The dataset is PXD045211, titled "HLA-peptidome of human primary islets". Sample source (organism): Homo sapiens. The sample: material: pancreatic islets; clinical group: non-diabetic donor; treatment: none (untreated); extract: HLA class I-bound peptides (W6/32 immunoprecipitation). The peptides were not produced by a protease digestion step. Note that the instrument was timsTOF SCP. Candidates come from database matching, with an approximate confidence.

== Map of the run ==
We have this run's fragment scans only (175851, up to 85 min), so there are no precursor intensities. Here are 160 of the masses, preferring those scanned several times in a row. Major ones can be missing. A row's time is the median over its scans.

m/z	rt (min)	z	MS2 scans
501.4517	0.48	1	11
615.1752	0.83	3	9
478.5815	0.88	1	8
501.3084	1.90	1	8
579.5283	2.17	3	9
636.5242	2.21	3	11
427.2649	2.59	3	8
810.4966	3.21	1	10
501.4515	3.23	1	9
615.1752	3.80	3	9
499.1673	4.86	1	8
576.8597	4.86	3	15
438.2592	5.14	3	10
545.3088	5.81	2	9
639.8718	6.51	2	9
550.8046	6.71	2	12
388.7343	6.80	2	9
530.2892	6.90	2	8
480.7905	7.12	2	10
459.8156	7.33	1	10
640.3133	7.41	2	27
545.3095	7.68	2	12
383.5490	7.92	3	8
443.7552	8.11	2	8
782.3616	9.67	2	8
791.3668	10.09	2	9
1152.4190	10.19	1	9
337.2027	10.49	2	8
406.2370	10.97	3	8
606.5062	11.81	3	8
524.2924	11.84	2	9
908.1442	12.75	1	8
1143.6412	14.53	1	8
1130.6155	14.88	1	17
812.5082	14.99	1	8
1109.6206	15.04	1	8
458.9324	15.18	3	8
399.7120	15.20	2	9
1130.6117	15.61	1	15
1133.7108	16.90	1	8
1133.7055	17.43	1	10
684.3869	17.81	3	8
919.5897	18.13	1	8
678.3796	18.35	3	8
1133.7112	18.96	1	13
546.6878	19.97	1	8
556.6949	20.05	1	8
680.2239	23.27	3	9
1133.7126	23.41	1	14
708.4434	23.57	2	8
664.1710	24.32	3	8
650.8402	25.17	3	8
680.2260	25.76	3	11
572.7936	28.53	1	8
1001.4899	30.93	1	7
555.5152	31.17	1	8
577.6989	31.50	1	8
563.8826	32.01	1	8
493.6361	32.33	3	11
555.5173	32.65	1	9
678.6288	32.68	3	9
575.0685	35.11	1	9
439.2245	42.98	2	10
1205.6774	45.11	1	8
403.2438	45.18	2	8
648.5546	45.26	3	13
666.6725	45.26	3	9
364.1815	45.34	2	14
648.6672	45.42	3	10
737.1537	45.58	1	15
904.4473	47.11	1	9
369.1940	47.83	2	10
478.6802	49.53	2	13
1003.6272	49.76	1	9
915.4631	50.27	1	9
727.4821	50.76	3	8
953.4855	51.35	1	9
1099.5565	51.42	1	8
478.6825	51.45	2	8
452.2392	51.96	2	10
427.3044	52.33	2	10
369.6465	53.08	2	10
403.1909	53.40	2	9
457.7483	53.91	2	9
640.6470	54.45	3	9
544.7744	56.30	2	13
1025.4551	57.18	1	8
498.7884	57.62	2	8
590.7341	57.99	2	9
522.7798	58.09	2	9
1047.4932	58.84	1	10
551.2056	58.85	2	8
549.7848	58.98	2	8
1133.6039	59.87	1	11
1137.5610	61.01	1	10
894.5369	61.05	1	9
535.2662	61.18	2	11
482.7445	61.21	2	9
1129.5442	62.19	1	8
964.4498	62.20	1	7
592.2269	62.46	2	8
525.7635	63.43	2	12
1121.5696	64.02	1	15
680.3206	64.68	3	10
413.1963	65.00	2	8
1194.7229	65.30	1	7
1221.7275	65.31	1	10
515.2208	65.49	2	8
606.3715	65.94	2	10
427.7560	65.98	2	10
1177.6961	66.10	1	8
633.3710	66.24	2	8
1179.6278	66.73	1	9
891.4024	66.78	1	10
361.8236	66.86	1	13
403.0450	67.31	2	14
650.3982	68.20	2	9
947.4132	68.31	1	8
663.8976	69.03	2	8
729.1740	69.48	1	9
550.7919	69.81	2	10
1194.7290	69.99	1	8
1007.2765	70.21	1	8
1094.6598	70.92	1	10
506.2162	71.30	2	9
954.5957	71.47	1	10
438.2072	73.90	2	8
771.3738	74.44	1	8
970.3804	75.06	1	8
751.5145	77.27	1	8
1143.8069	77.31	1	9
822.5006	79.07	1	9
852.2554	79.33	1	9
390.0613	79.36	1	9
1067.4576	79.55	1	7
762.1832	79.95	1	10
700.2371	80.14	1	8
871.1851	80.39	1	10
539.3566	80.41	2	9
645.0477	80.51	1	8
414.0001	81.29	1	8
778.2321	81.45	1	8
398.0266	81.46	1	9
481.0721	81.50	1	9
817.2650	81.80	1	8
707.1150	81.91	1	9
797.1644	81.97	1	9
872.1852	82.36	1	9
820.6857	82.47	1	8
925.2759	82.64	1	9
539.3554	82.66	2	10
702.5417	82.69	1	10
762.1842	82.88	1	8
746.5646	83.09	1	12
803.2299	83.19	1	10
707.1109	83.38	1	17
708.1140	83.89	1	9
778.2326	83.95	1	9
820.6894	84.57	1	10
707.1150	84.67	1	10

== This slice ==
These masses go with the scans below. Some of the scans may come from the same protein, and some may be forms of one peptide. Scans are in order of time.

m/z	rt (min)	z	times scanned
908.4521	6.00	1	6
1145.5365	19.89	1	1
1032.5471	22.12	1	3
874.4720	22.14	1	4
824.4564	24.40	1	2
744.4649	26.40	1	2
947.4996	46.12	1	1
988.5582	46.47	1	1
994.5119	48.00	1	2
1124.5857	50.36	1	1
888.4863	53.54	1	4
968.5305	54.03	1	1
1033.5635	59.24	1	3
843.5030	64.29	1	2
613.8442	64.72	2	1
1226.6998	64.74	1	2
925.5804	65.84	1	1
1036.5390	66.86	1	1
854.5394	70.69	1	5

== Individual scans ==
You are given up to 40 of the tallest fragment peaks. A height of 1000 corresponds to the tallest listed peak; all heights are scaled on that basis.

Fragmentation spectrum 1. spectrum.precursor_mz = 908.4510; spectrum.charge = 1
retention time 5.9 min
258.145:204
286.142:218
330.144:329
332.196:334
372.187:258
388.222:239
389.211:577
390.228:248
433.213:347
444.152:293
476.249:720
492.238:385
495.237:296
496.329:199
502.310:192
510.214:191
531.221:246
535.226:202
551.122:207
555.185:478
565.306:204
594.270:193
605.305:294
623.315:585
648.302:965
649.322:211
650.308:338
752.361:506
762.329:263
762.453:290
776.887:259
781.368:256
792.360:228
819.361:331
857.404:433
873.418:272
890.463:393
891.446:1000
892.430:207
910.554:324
Top hit: VGEFSGANK
Reliability: almost certain
Protein: Thioredoxin (TXN, P10599)
Peak assignments: 332.196 y3, 389.211 y4, 476.249 y5, 623.315 y6, 752.361 y7, 286.142 b3, 433.213 b4, 648.302 b7, 762.329 b8, 372.187 y4-NH3, 605.305 y6-H2O, 792.360 y8-NH3, 258.145 a3, 890.463 prec-H2O, 891.446 prec-NH3, 330.144 internal-SGAN

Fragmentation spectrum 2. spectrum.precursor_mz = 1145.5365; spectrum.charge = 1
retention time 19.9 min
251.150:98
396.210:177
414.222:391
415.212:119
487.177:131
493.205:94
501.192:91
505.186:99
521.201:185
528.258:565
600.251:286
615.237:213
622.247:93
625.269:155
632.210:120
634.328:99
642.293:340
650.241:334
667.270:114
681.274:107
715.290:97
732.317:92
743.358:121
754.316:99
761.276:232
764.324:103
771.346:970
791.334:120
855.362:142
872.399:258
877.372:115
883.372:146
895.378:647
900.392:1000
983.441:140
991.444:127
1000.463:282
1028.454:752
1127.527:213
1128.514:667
Top hit: HLYNNEEQV
Reliability: almost certain
Protein: Aldo-keto reductase family 1 member C1 (AKR1C1, Q04828) (or a close relative)
Peak assignments: 732.317 y6, 895.378 y7, 251.150 b2, 414.222 b3, 528.258 b4, 642.293 b5, 771.346 b6, 900.392 b7, 1028.454 b8, 600.251 y5-H2O, 715.290 y6-NH3, 877.372 y7-H2O, 991.444 y8-NH3, 625.269 b5-NH3, 754.316 b6-NH3, 883.372 b7-NH3, 743.358 a6, 872.399 a7, 1000.463 a8, 1127.527 prec-H2O, 1128.514 prec-NH3, 487.177 internal-NNEE, 501.192 internal-NEEQ, 521.201 internal-YNNE

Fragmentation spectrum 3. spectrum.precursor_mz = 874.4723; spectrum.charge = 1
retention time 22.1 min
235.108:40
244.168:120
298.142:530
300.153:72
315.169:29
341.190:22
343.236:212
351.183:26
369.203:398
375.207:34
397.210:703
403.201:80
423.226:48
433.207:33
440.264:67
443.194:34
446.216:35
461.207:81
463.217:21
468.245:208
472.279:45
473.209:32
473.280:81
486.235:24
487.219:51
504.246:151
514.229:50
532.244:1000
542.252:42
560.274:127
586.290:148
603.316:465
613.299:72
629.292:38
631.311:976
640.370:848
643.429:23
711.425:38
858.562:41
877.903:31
Top hit: YAPAEVPK
Reliability: almost certain
Protein: Aldo-keto reductase family 1 member C1 (AKR1C1, Q04828) (or a close relative)
Peak assignments: 244.168 y2, 343.236 y3, 472.279 y4, 640.370 y6, 235.108 b2, 403.201 b4, 532.244 b5, 631.311 b6, 514.229 b5-H2O, 613.299 b6-H2O, 375.207 a4, 504.246 a5, 603.316 a6, 298.142 internal-PAE, 300.153 internal-AEV, 397.210 internal-PAEV

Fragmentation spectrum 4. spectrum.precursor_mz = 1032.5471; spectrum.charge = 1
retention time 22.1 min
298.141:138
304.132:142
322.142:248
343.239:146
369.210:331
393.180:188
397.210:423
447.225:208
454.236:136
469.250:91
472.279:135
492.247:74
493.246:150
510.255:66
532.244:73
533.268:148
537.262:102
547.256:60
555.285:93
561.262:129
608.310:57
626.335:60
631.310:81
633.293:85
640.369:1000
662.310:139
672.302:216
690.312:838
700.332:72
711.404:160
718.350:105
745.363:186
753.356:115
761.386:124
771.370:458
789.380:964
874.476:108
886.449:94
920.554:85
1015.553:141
Relative to scan 3, this peptide measures about 158.07 Da heavier. Shared peaks include scan 3's y3, y4 and y6. Moved by the same mass: that scan's b2 to 393.180 (b4 here), b4 to 561.262 (b6 here), b5 to 690.312 (b7 here), b6 to 789.380 (b8 here).
Top hit: GTYAPAEVPK
Reliability: almost certain
Protein: Aldo-keto reductase family 1 member C1 (AKR1C1, Q04828) (or a close relative)
Peak assignments: 343.239 y3, 472.279 y4, 640.369 y6, 711.404 y7, 874.476 y8, 322.142 b3, 393.180 b4, 561.262 b6, 690.312 b7, 789.380 b8, 886.449 b9, 672.302 b7-H2O, 771.370 b8-H2O, 533.268 a6, 662.310 a7, 761.386 a8, 298.141 internal-PAE, 397.210 internal-PAEV

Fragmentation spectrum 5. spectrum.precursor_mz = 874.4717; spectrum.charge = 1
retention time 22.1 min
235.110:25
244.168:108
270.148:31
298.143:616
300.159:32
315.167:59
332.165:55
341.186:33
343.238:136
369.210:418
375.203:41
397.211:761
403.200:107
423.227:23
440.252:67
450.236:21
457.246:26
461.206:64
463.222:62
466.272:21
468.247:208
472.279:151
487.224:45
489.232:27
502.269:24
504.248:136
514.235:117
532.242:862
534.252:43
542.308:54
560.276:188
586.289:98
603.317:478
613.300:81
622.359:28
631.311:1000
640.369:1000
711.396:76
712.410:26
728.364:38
Same precursor as scan 3 and at about the same time. The peaks in common include that scan's b2, b4, b5, b6, y2, y3, y4 and y6.
Top hit: YAPAEVPK
Reliability: almost certain
Protein: Aldo-keto reductase family 1 member C1 (AKR1C1, Q04828) (or a close relative)
Peak assignments: 244.168 y2, 343.238 y3, 472.279 y4, 640.369 y6, 235.110 b2, 332.165 b3, 403.200 b4, 532.242 b5, 631.311 b6, 728.364 b7, 622.359 y6-H2O, 514.235 b5-H2O, 613.300 b6-H2O, 375.203 a4, 504.248 a5, 603.317 a6, 298.143 internal-PAE, 300.159 internal-AEV, 397.211 internal-PAEV

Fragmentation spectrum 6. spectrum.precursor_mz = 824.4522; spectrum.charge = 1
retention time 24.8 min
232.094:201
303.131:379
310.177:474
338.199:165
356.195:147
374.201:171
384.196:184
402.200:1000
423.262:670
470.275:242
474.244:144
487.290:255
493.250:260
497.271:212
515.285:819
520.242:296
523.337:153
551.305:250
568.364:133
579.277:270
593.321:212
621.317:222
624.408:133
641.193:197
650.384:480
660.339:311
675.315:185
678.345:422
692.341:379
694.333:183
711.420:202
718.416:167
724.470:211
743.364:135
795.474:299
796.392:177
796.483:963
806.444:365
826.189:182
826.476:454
Top hit: SSGAVLYK
Reliability: almost certain
Protein: Squalene monooxygenase (SQLE, Q14534)
Peak assignments: 310.177 y2, 423.262 y3, 650.384 y6, 232.094 b3, 303.131 b4, 402.200 b5, 515.285 b6, 678.345 b7, 497.271 b6-H2O, 660.339 b7-H2O, 374.201 a5, 487.290 a6, 806.444 prec-H2O

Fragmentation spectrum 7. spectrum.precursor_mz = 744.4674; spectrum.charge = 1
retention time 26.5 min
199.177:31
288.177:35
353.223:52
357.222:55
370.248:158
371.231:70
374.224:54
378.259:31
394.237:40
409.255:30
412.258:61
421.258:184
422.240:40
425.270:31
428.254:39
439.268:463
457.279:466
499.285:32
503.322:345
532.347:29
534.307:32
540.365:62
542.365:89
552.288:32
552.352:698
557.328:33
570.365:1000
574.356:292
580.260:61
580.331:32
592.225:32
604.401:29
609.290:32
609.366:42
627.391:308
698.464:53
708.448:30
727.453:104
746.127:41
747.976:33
Top hit: GLAKSIGV
Reliability: highly likely
Protein: Aldo-keto reductase family 1 member C1 (AKR1C1, Q04828) (or a close relative)
Peak assignments: 503.322 y5, 574.356 y6, 370.248 b4, 457.279 b5, 570.365 b6, 627.391 b7, 557.328 y6-NH3, 353.223 b4-NH3, 439.268 b5-H2O, 552.352 b6-H2O, 542.365 a6

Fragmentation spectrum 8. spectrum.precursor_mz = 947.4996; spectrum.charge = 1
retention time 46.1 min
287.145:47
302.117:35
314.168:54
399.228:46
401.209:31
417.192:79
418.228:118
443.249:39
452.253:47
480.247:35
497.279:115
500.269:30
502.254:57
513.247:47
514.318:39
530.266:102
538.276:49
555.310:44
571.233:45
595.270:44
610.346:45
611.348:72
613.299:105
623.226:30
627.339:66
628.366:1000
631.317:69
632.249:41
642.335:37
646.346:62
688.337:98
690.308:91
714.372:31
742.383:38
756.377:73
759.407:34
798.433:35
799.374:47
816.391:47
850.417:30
Top hit: STMPITGQL
Reliability: almost certain
Protein: Methyl-CpG-binding domain protein 3 (MBD3, O95983)
Peak assignments: 418.228 y4, 628.366 y6, 759.407 y7, 530.266 b5, 631.317 b6, 688.337 b7, 816.391 b8, 401.209 y4-NH3, 610.346 y6-H2O, 611.348 y6-NH3, 742.383 y7-NH3, 613.299 b6-H2O, 799.374 b8-NH3, 497.279 internal-PITGQ

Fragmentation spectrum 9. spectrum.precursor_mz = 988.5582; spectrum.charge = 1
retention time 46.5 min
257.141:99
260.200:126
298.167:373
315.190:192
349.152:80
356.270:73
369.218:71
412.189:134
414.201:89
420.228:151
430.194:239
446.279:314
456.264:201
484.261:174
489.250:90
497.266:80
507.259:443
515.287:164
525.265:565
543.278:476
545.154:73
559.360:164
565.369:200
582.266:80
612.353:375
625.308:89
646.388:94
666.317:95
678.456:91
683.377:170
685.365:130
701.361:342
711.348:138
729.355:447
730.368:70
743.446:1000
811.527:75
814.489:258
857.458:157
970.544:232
Top hit: SSAPSLWKI
Reliability: almost certain
Protein: Kelch repeat and BTB domain-containing protein 4 (KBTBD4, Q9NVX7)
Peak assignments: 260.200 y2, 446.279 y3, 559.360 y4, 646.388 y5, 743.446 y6, 814.489 y7, 430.194 b5, 543.278 b6, 729.355 b7, 857.458 b8, 412.189 b5-H2O, 525.265 b6-H2O, 711.348 b7-H2O, 515.287 a6, 701.361 a7, 970.544 prec-H2O, 369.218 internal-APSL, 484.261 internal-PSLW, 612.353 internal-PSLWK, 730.368 b7 isotope

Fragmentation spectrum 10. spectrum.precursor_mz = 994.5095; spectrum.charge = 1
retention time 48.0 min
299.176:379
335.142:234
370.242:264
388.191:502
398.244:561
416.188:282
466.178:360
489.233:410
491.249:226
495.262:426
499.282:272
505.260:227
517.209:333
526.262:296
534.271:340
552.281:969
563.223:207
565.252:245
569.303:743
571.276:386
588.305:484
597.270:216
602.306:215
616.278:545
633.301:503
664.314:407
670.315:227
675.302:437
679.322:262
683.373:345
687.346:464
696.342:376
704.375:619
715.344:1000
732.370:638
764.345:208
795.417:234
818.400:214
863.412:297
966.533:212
Top hit: AQVVNGYMI
Reliability: almost certain
Protein: Squalene monooxygenase (SQLE, Q14534)
Peak assignments: 597.270 y5, 696.342 y6, 795.417 y7, 299.176 b3, 398.244 b4, 569.303 b6, 732.370 b7, 863.412 b8, 679.322 y6-NH3, 495.262 b5-NH3, 552.281 b6-NH3, 715.344 b7-NH3, 370.242 a4, 704.375 a7, 335.142 internal-NGY, 466.178 internal-NGYM

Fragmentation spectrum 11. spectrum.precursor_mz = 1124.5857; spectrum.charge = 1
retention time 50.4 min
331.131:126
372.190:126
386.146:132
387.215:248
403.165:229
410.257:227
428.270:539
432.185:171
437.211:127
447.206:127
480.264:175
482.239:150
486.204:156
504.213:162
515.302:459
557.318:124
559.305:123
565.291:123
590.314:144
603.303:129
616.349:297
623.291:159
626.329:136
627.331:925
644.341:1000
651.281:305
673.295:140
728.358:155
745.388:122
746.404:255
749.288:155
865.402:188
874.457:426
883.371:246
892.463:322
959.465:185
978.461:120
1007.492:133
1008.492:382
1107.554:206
Top hit: KLWSETFDV
Reliability: almost certain
Protein: Rho guanine nucleotide exchange factor 3 (ARHGEF3, Q9NR81)
Peak assignments: 428.270 b3, 515.302 b4, 644.341 b5, 745.388 b6, 892.463 b7, 1007.492 b8, 978.461 y8-H2O, 626.329 b5-H2O, 728.358 b6-NH3, 874.457 b7-H2O, 616.349 a5, 1107.554 prec-NH3, 403.165 internal-WSE, 504.213 internal-WSET

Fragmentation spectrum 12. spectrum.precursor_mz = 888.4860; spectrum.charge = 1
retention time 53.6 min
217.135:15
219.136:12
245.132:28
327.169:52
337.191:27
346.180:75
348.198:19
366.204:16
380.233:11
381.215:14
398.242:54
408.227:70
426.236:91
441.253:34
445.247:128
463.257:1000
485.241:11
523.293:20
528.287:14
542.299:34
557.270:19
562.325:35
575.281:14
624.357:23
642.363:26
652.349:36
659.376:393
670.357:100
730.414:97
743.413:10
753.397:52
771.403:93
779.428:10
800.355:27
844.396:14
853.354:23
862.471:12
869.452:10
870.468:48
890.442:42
Top hit: ASAPVPFTV
Reliability: almost certain
Protein: E3 ubiquitin-protein ligase UBR4 (UBR4, Q5T4S7)
Peak assignments: 219.136 y2, 366.204 y3, 463.257 y4, 562.325 y5, 659.376 y6, 730.414 y7, 327.169 b4, 426.236 b5, 523.293 b6, 670.357 b7, 771.403 b8, 348.198 y3-H2O, 445.247 y4-H2O, 408.227 b5-H2O, 652.349 b7-H2O, 753.397 b8-H2O, 398.242 a5, 642.363 a7, 743.413 a8, 870.468 prec-H2O, 217.135 internal-PF-CO, 245.132 internal-PF, 346.180 internal-PFT, 441.253 internal-PVPF, 542.299 internal-PVPFT

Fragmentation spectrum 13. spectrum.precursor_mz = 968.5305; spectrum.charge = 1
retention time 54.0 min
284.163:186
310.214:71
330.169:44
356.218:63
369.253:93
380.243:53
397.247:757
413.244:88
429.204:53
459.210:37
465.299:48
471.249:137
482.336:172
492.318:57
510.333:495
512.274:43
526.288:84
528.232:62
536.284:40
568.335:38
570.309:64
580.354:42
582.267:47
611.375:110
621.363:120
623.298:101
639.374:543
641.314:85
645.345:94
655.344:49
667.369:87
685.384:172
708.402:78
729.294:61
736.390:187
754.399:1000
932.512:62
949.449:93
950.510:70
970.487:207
Top hit: SPVLLEDPV
Reliability: almost certain
Protein: Aldo-keto reductase family 1 member C1 (AKR1C1, Q04828) (or a close relative)
Peak assignments: 330.169 y3, 459.210 y4, 685.384 y6, 284.163 b3, 397.247 b4, 510.333 b5, 639.374 b6, 754.399 b7, 667.369 y6-H2O, 492.318 b5-H2O, 621.363 b6-H2O, 736.390 b7-H2O, 369.253 a4, 482.336 a5, 611.375 a6, 310.214 internal-PVL, 356.218 internal-LLE, 471.249 internal-LLED

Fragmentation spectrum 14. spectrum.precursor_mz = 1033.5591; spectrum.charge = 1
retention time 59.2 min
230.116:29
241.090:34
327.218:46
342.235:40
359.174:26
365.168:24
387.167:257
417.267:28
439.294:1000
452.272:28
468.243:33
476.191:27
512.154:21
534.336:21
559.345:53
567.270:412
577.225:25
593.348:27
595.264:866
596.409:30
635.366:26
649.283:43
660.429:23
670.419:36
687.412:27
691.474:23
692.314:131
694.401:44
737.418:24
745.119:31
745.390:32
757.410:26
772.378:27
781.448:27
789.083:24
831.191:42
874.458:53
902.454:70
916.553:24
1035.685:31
Top hit: (-17.03)-QQFAHPPLL
Reliability: more likely than not
Protein: Suppressor of SWI4 1 homolog (PPAN, Q9NQ55), if the peptide is right
Peak assignments: 342.235 y3, 439.294 y4, 387.167 b3, 595.264 b5, 692.314 b6, 902.454 b8, 359.174 a3, 567.270 a5, 874.458 a8

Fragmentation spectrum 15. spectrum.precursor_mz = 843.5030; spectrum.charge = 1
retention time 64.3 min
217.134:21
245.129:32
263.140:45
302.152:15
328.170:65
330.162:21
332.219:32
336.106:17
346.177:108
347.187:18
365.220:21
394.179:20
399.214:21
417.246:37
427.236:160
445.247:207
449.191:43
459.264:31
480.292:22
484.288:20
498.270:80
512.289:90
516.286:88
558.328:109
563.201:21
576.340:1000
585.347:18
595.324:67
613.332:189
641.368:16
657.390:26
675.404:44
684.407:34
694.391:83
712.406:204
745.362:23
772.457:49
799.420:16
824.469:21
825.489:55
Top hit: APVPFTVL
Reliability: almost certain
Protein: E3 ubiquitin-protein ligase UBR4 (UBR4, Q5T4S7)
Peak assignments: 332.219 y3, 576.340 y5, 675.404 y6, 772.457 y7, 365.220 b4, 512.289 b5, 613.332 b6, 712.406 b7, 558.328 y5-H2O, 657.390 y6-H2O, 595.324 b6-H2O, 694.391 b7-H2O, 484.288 a5, 585.347 a6, 684.407 a7, 825.489 prec-H2O, 217.134 internal-PF-CO, 245.129 internal-PF, 328.170 internal-PFT-H2O, 346.177 internal-PFT, 445.247 internal-VPFT, 641.368 internal-PVPFTV

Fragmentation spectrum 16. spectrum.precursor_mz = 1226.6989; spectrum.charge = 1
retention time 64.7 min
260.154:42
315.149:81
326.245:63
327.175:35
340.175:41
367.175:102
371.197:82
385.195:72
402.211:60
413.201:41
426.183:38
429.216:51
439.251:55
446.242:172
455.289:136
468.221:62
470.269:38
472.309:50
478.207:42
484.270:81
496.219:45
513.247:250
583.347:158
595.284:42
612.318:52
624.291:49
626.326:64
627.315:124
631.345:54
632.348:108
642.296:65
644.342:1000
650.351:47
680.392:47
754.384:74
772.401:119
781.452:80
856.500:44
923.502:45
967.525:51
Top hit: VLLEQPTWQL
Reliability: almost certain
Protein: Protein CNPPD1 (CNPPD1, Q9BV87)
Peak assignments: 446.242 y3, 644.342 y5, 772.401 y6, 326.245 b3, 455.289 b4, 583.347 b5, 680.392 b6, 781.452 b7, 967.525 b8, 626.326 y5-H2O, 627.315 y5-NH3, 754.384 y6-H2O, 315.149 internal-WQ, 371.197 internal-LEQ, 513.247 internal-QPTW

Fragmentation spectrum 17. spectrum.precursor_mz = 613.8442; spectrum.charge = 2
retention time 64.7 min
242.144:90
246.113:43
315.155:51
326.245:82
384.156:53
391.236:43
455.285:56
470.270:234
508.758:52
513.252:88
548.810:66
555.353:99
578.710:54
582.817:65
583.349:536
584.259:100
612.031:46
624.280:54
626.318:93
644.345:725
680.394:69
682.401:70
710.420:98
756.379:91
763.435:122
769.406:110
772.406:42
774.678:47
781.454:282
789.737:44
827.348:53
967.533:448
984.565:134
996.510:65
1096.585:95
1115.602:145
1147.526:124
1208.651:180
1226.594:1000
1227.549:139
The same neutral mass as scan 16, at another charge and at about the same time. The peaks in common include scan 16's b3, b4, b5, b6, b7, b8, y5 and y6.
Top hit: VLLEQPTWQL
Reliability: almost certain
Protein: Protein CNPPD1 (CNPPD1, Q9BV87)
Peak assignments: 644.345 y5, 772.406 y6, 326.245 b3, 455.285 b4, 583.349 b5, 680.394 b6, 781.454 b7, 967.533 b8, 996.510 y8-H2O, 763.435 b7-H2O, 555.353 a5, 513.252 internal-QPTW

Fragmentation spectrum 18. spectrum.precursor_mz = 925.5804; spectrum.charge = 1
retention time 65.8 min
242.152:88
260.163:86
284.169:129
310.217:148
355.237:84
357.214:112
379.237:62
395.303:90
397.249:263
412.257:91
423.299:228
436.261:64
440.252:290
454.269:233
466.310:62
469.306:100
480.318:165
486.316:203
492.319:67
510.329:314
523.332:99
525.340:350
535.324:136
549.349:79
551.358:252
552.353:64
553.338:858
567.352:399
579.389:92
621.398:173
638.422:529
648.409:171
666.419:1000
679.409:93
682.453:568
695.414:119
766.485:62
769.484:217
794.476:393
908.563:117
Top hit: GVSPVLLQL
Reliability: almost certain
Protein: E3 ubiquitin-protein ligase UBR4 (UBR4, Q5T4S7)
Peak assignments: 260.163 y2, 682.453 y6, 769.484 y7, 440.252 b5, 553.338 b6, 666.419 b7, 794.476 b8, 242.152 y2-H2O, 355.237 y3-H2O, 469.306 y4-NH3, 535.324 b6-H2O, 648.409 b7-H2O, 412.257 a5, 525.340 a6, 638.422 a7, 766.485 a8, 908.563 prec-NH3, 310.217 internal-PVL, 397.249 internal-SPVL, 423.299 internal-PVLL, 551.358 internal-PVLLQ, 552.353 internal-PVLLQ isotope

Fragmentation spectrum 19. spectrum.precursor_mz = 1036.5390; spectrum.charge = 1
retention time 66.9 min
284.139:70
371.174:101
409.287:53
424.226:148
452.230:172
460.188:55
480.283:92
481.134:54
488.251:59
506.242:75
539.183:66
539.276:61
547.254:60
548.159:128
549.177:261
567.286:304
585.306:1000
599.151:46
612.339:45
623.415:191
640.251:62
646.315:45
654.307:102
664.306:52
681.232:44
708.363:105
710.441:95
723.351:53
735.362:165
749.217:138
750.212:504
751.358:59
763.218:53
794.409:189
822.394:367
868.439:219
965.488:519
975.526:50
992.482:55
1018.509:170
Top hit: APPWPWSPV
Reliability: almost certain
Protein: Protein CNPPD1 (CNPPD1, Q9BV87)
Peak assignments: 488.251 y4, 585.306 y5, 868.439 y7, 965.488 y8, 452.230 b4, 735.362 b6, 822.394 b7, 794.409 a7, 1018.509 prec-H2O, 284.139 internal-PW, 371.174 internal-PWS, 654.307 internal-PWPWS, 751.358 internal-PPWPWS

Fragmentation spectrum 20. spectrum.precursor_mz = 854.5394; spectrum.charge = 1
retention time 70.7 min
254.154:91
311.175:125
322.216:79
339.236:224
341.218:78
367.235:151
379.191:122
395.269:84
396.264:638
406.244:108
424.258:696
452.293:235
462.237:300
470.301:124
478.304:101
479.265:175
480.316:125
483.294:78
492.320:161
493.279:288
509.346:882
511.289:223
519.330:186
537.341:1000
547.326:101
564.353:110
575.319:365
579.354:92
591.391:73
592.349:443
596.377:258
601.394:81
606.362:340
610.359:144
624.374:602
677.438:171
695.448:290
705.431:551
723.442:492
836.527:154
Top hit: GPVGLLSVL
Reliability: almost certain
Protein: Squalene monooxygenase (SQLE, Q14534)
Peak assignments: 601.394 y6, 254.154 b3, 311.175 b4, 424.258 b5, 537.341 b6, 624.374 b7, 723.442 b8, 406.244 b5-H2O, 519.330 b6-H2O, 606.362 b7-H2O, 705.431 b8-H2O, 396.264 a5, 509.346 a6, 596.377 a7, 695.448 a8, 836.527 prec-H2O, 367.235 internal-PVGL, 480.316 internal-PVGLL

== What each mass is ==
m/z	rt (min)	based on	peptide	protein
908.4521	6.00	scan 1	VGEFSGANK	TXN
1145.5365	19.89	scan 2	HLYNNEEQV	AKR1C1 (or a close relative)
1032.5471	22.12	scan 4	GTYAPAEVPK	AKR1C1 (or a close relative)
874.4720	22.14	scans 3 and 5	YAPAEVPK	AKR1C1 (or a close relative)
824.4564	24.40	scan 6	SSGAVLYK	SQLE
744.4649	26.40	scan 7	GLAKSIGV	AKR1C1 (or a close relative)
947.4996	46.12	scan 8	STMPITGQL	MBD3
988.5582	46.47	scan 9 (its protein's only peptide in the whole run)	SSAPSLWKI	KBTBD4 (rests on one peptide)
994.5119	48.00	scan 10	AQVVNGYMI	SQLE
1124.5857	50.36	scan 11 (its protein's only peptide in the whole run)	KLWSETFDV	ARHGEF3 (rests on one peptide)
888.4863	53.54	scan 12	ASAPVPFTV	UBR4
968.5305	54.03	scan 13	SPVLLEDPV	AKR1C1 (or a close relative)
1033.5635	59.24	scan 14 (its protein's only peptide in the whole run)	(-17.03)-QQFAHPPLL (uncertain)	PPAN, if the peptide is right (rests on one peptide)
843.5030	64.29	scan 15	APVPFTVL	UBR4
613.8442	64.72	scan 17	VLLEQPTWQL	CNPPD1
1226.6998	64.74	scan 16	VLLEQPTWQL	CNPPD1
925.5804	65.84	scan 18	GVSPVLLQL	UBR4
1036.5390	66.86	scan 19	APPWPWSPV	CNPPD1
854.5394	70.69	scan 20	GPVGLLSVL	SQLE

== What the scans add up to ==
- Scans 2, 3, 4, 5, 7 and 13: 5 peptides of Aldo-keto reductase family 1 member C1 (AKR1C1, Q04828). These scans cover residues 22-31, 53-61, 158-165 and 232-240 of its 323 residues. Each could also come from a close relative.
- Scans 6, 10 and 20: 3 peptides of Squalene monooxygenase (SQLE, Q14534). These scans cover residues 189-197, 504-512 and 549-556 of its 574 residues.
- Scans 12, 15 and 18: 3 peptides of E3 ubiquitin-protein ligase UBR4 (UBR4, Q5T4S7). These scans cover residues 1946-1955 and 3314-3322 of its 5183 residues.
- Scans 16, 17 and 19: 2 peptides of Protein CNPPD1 (CNPPD1, Q9BV87). These scans cover residues 210-219 and 374-382 of its 410 residues.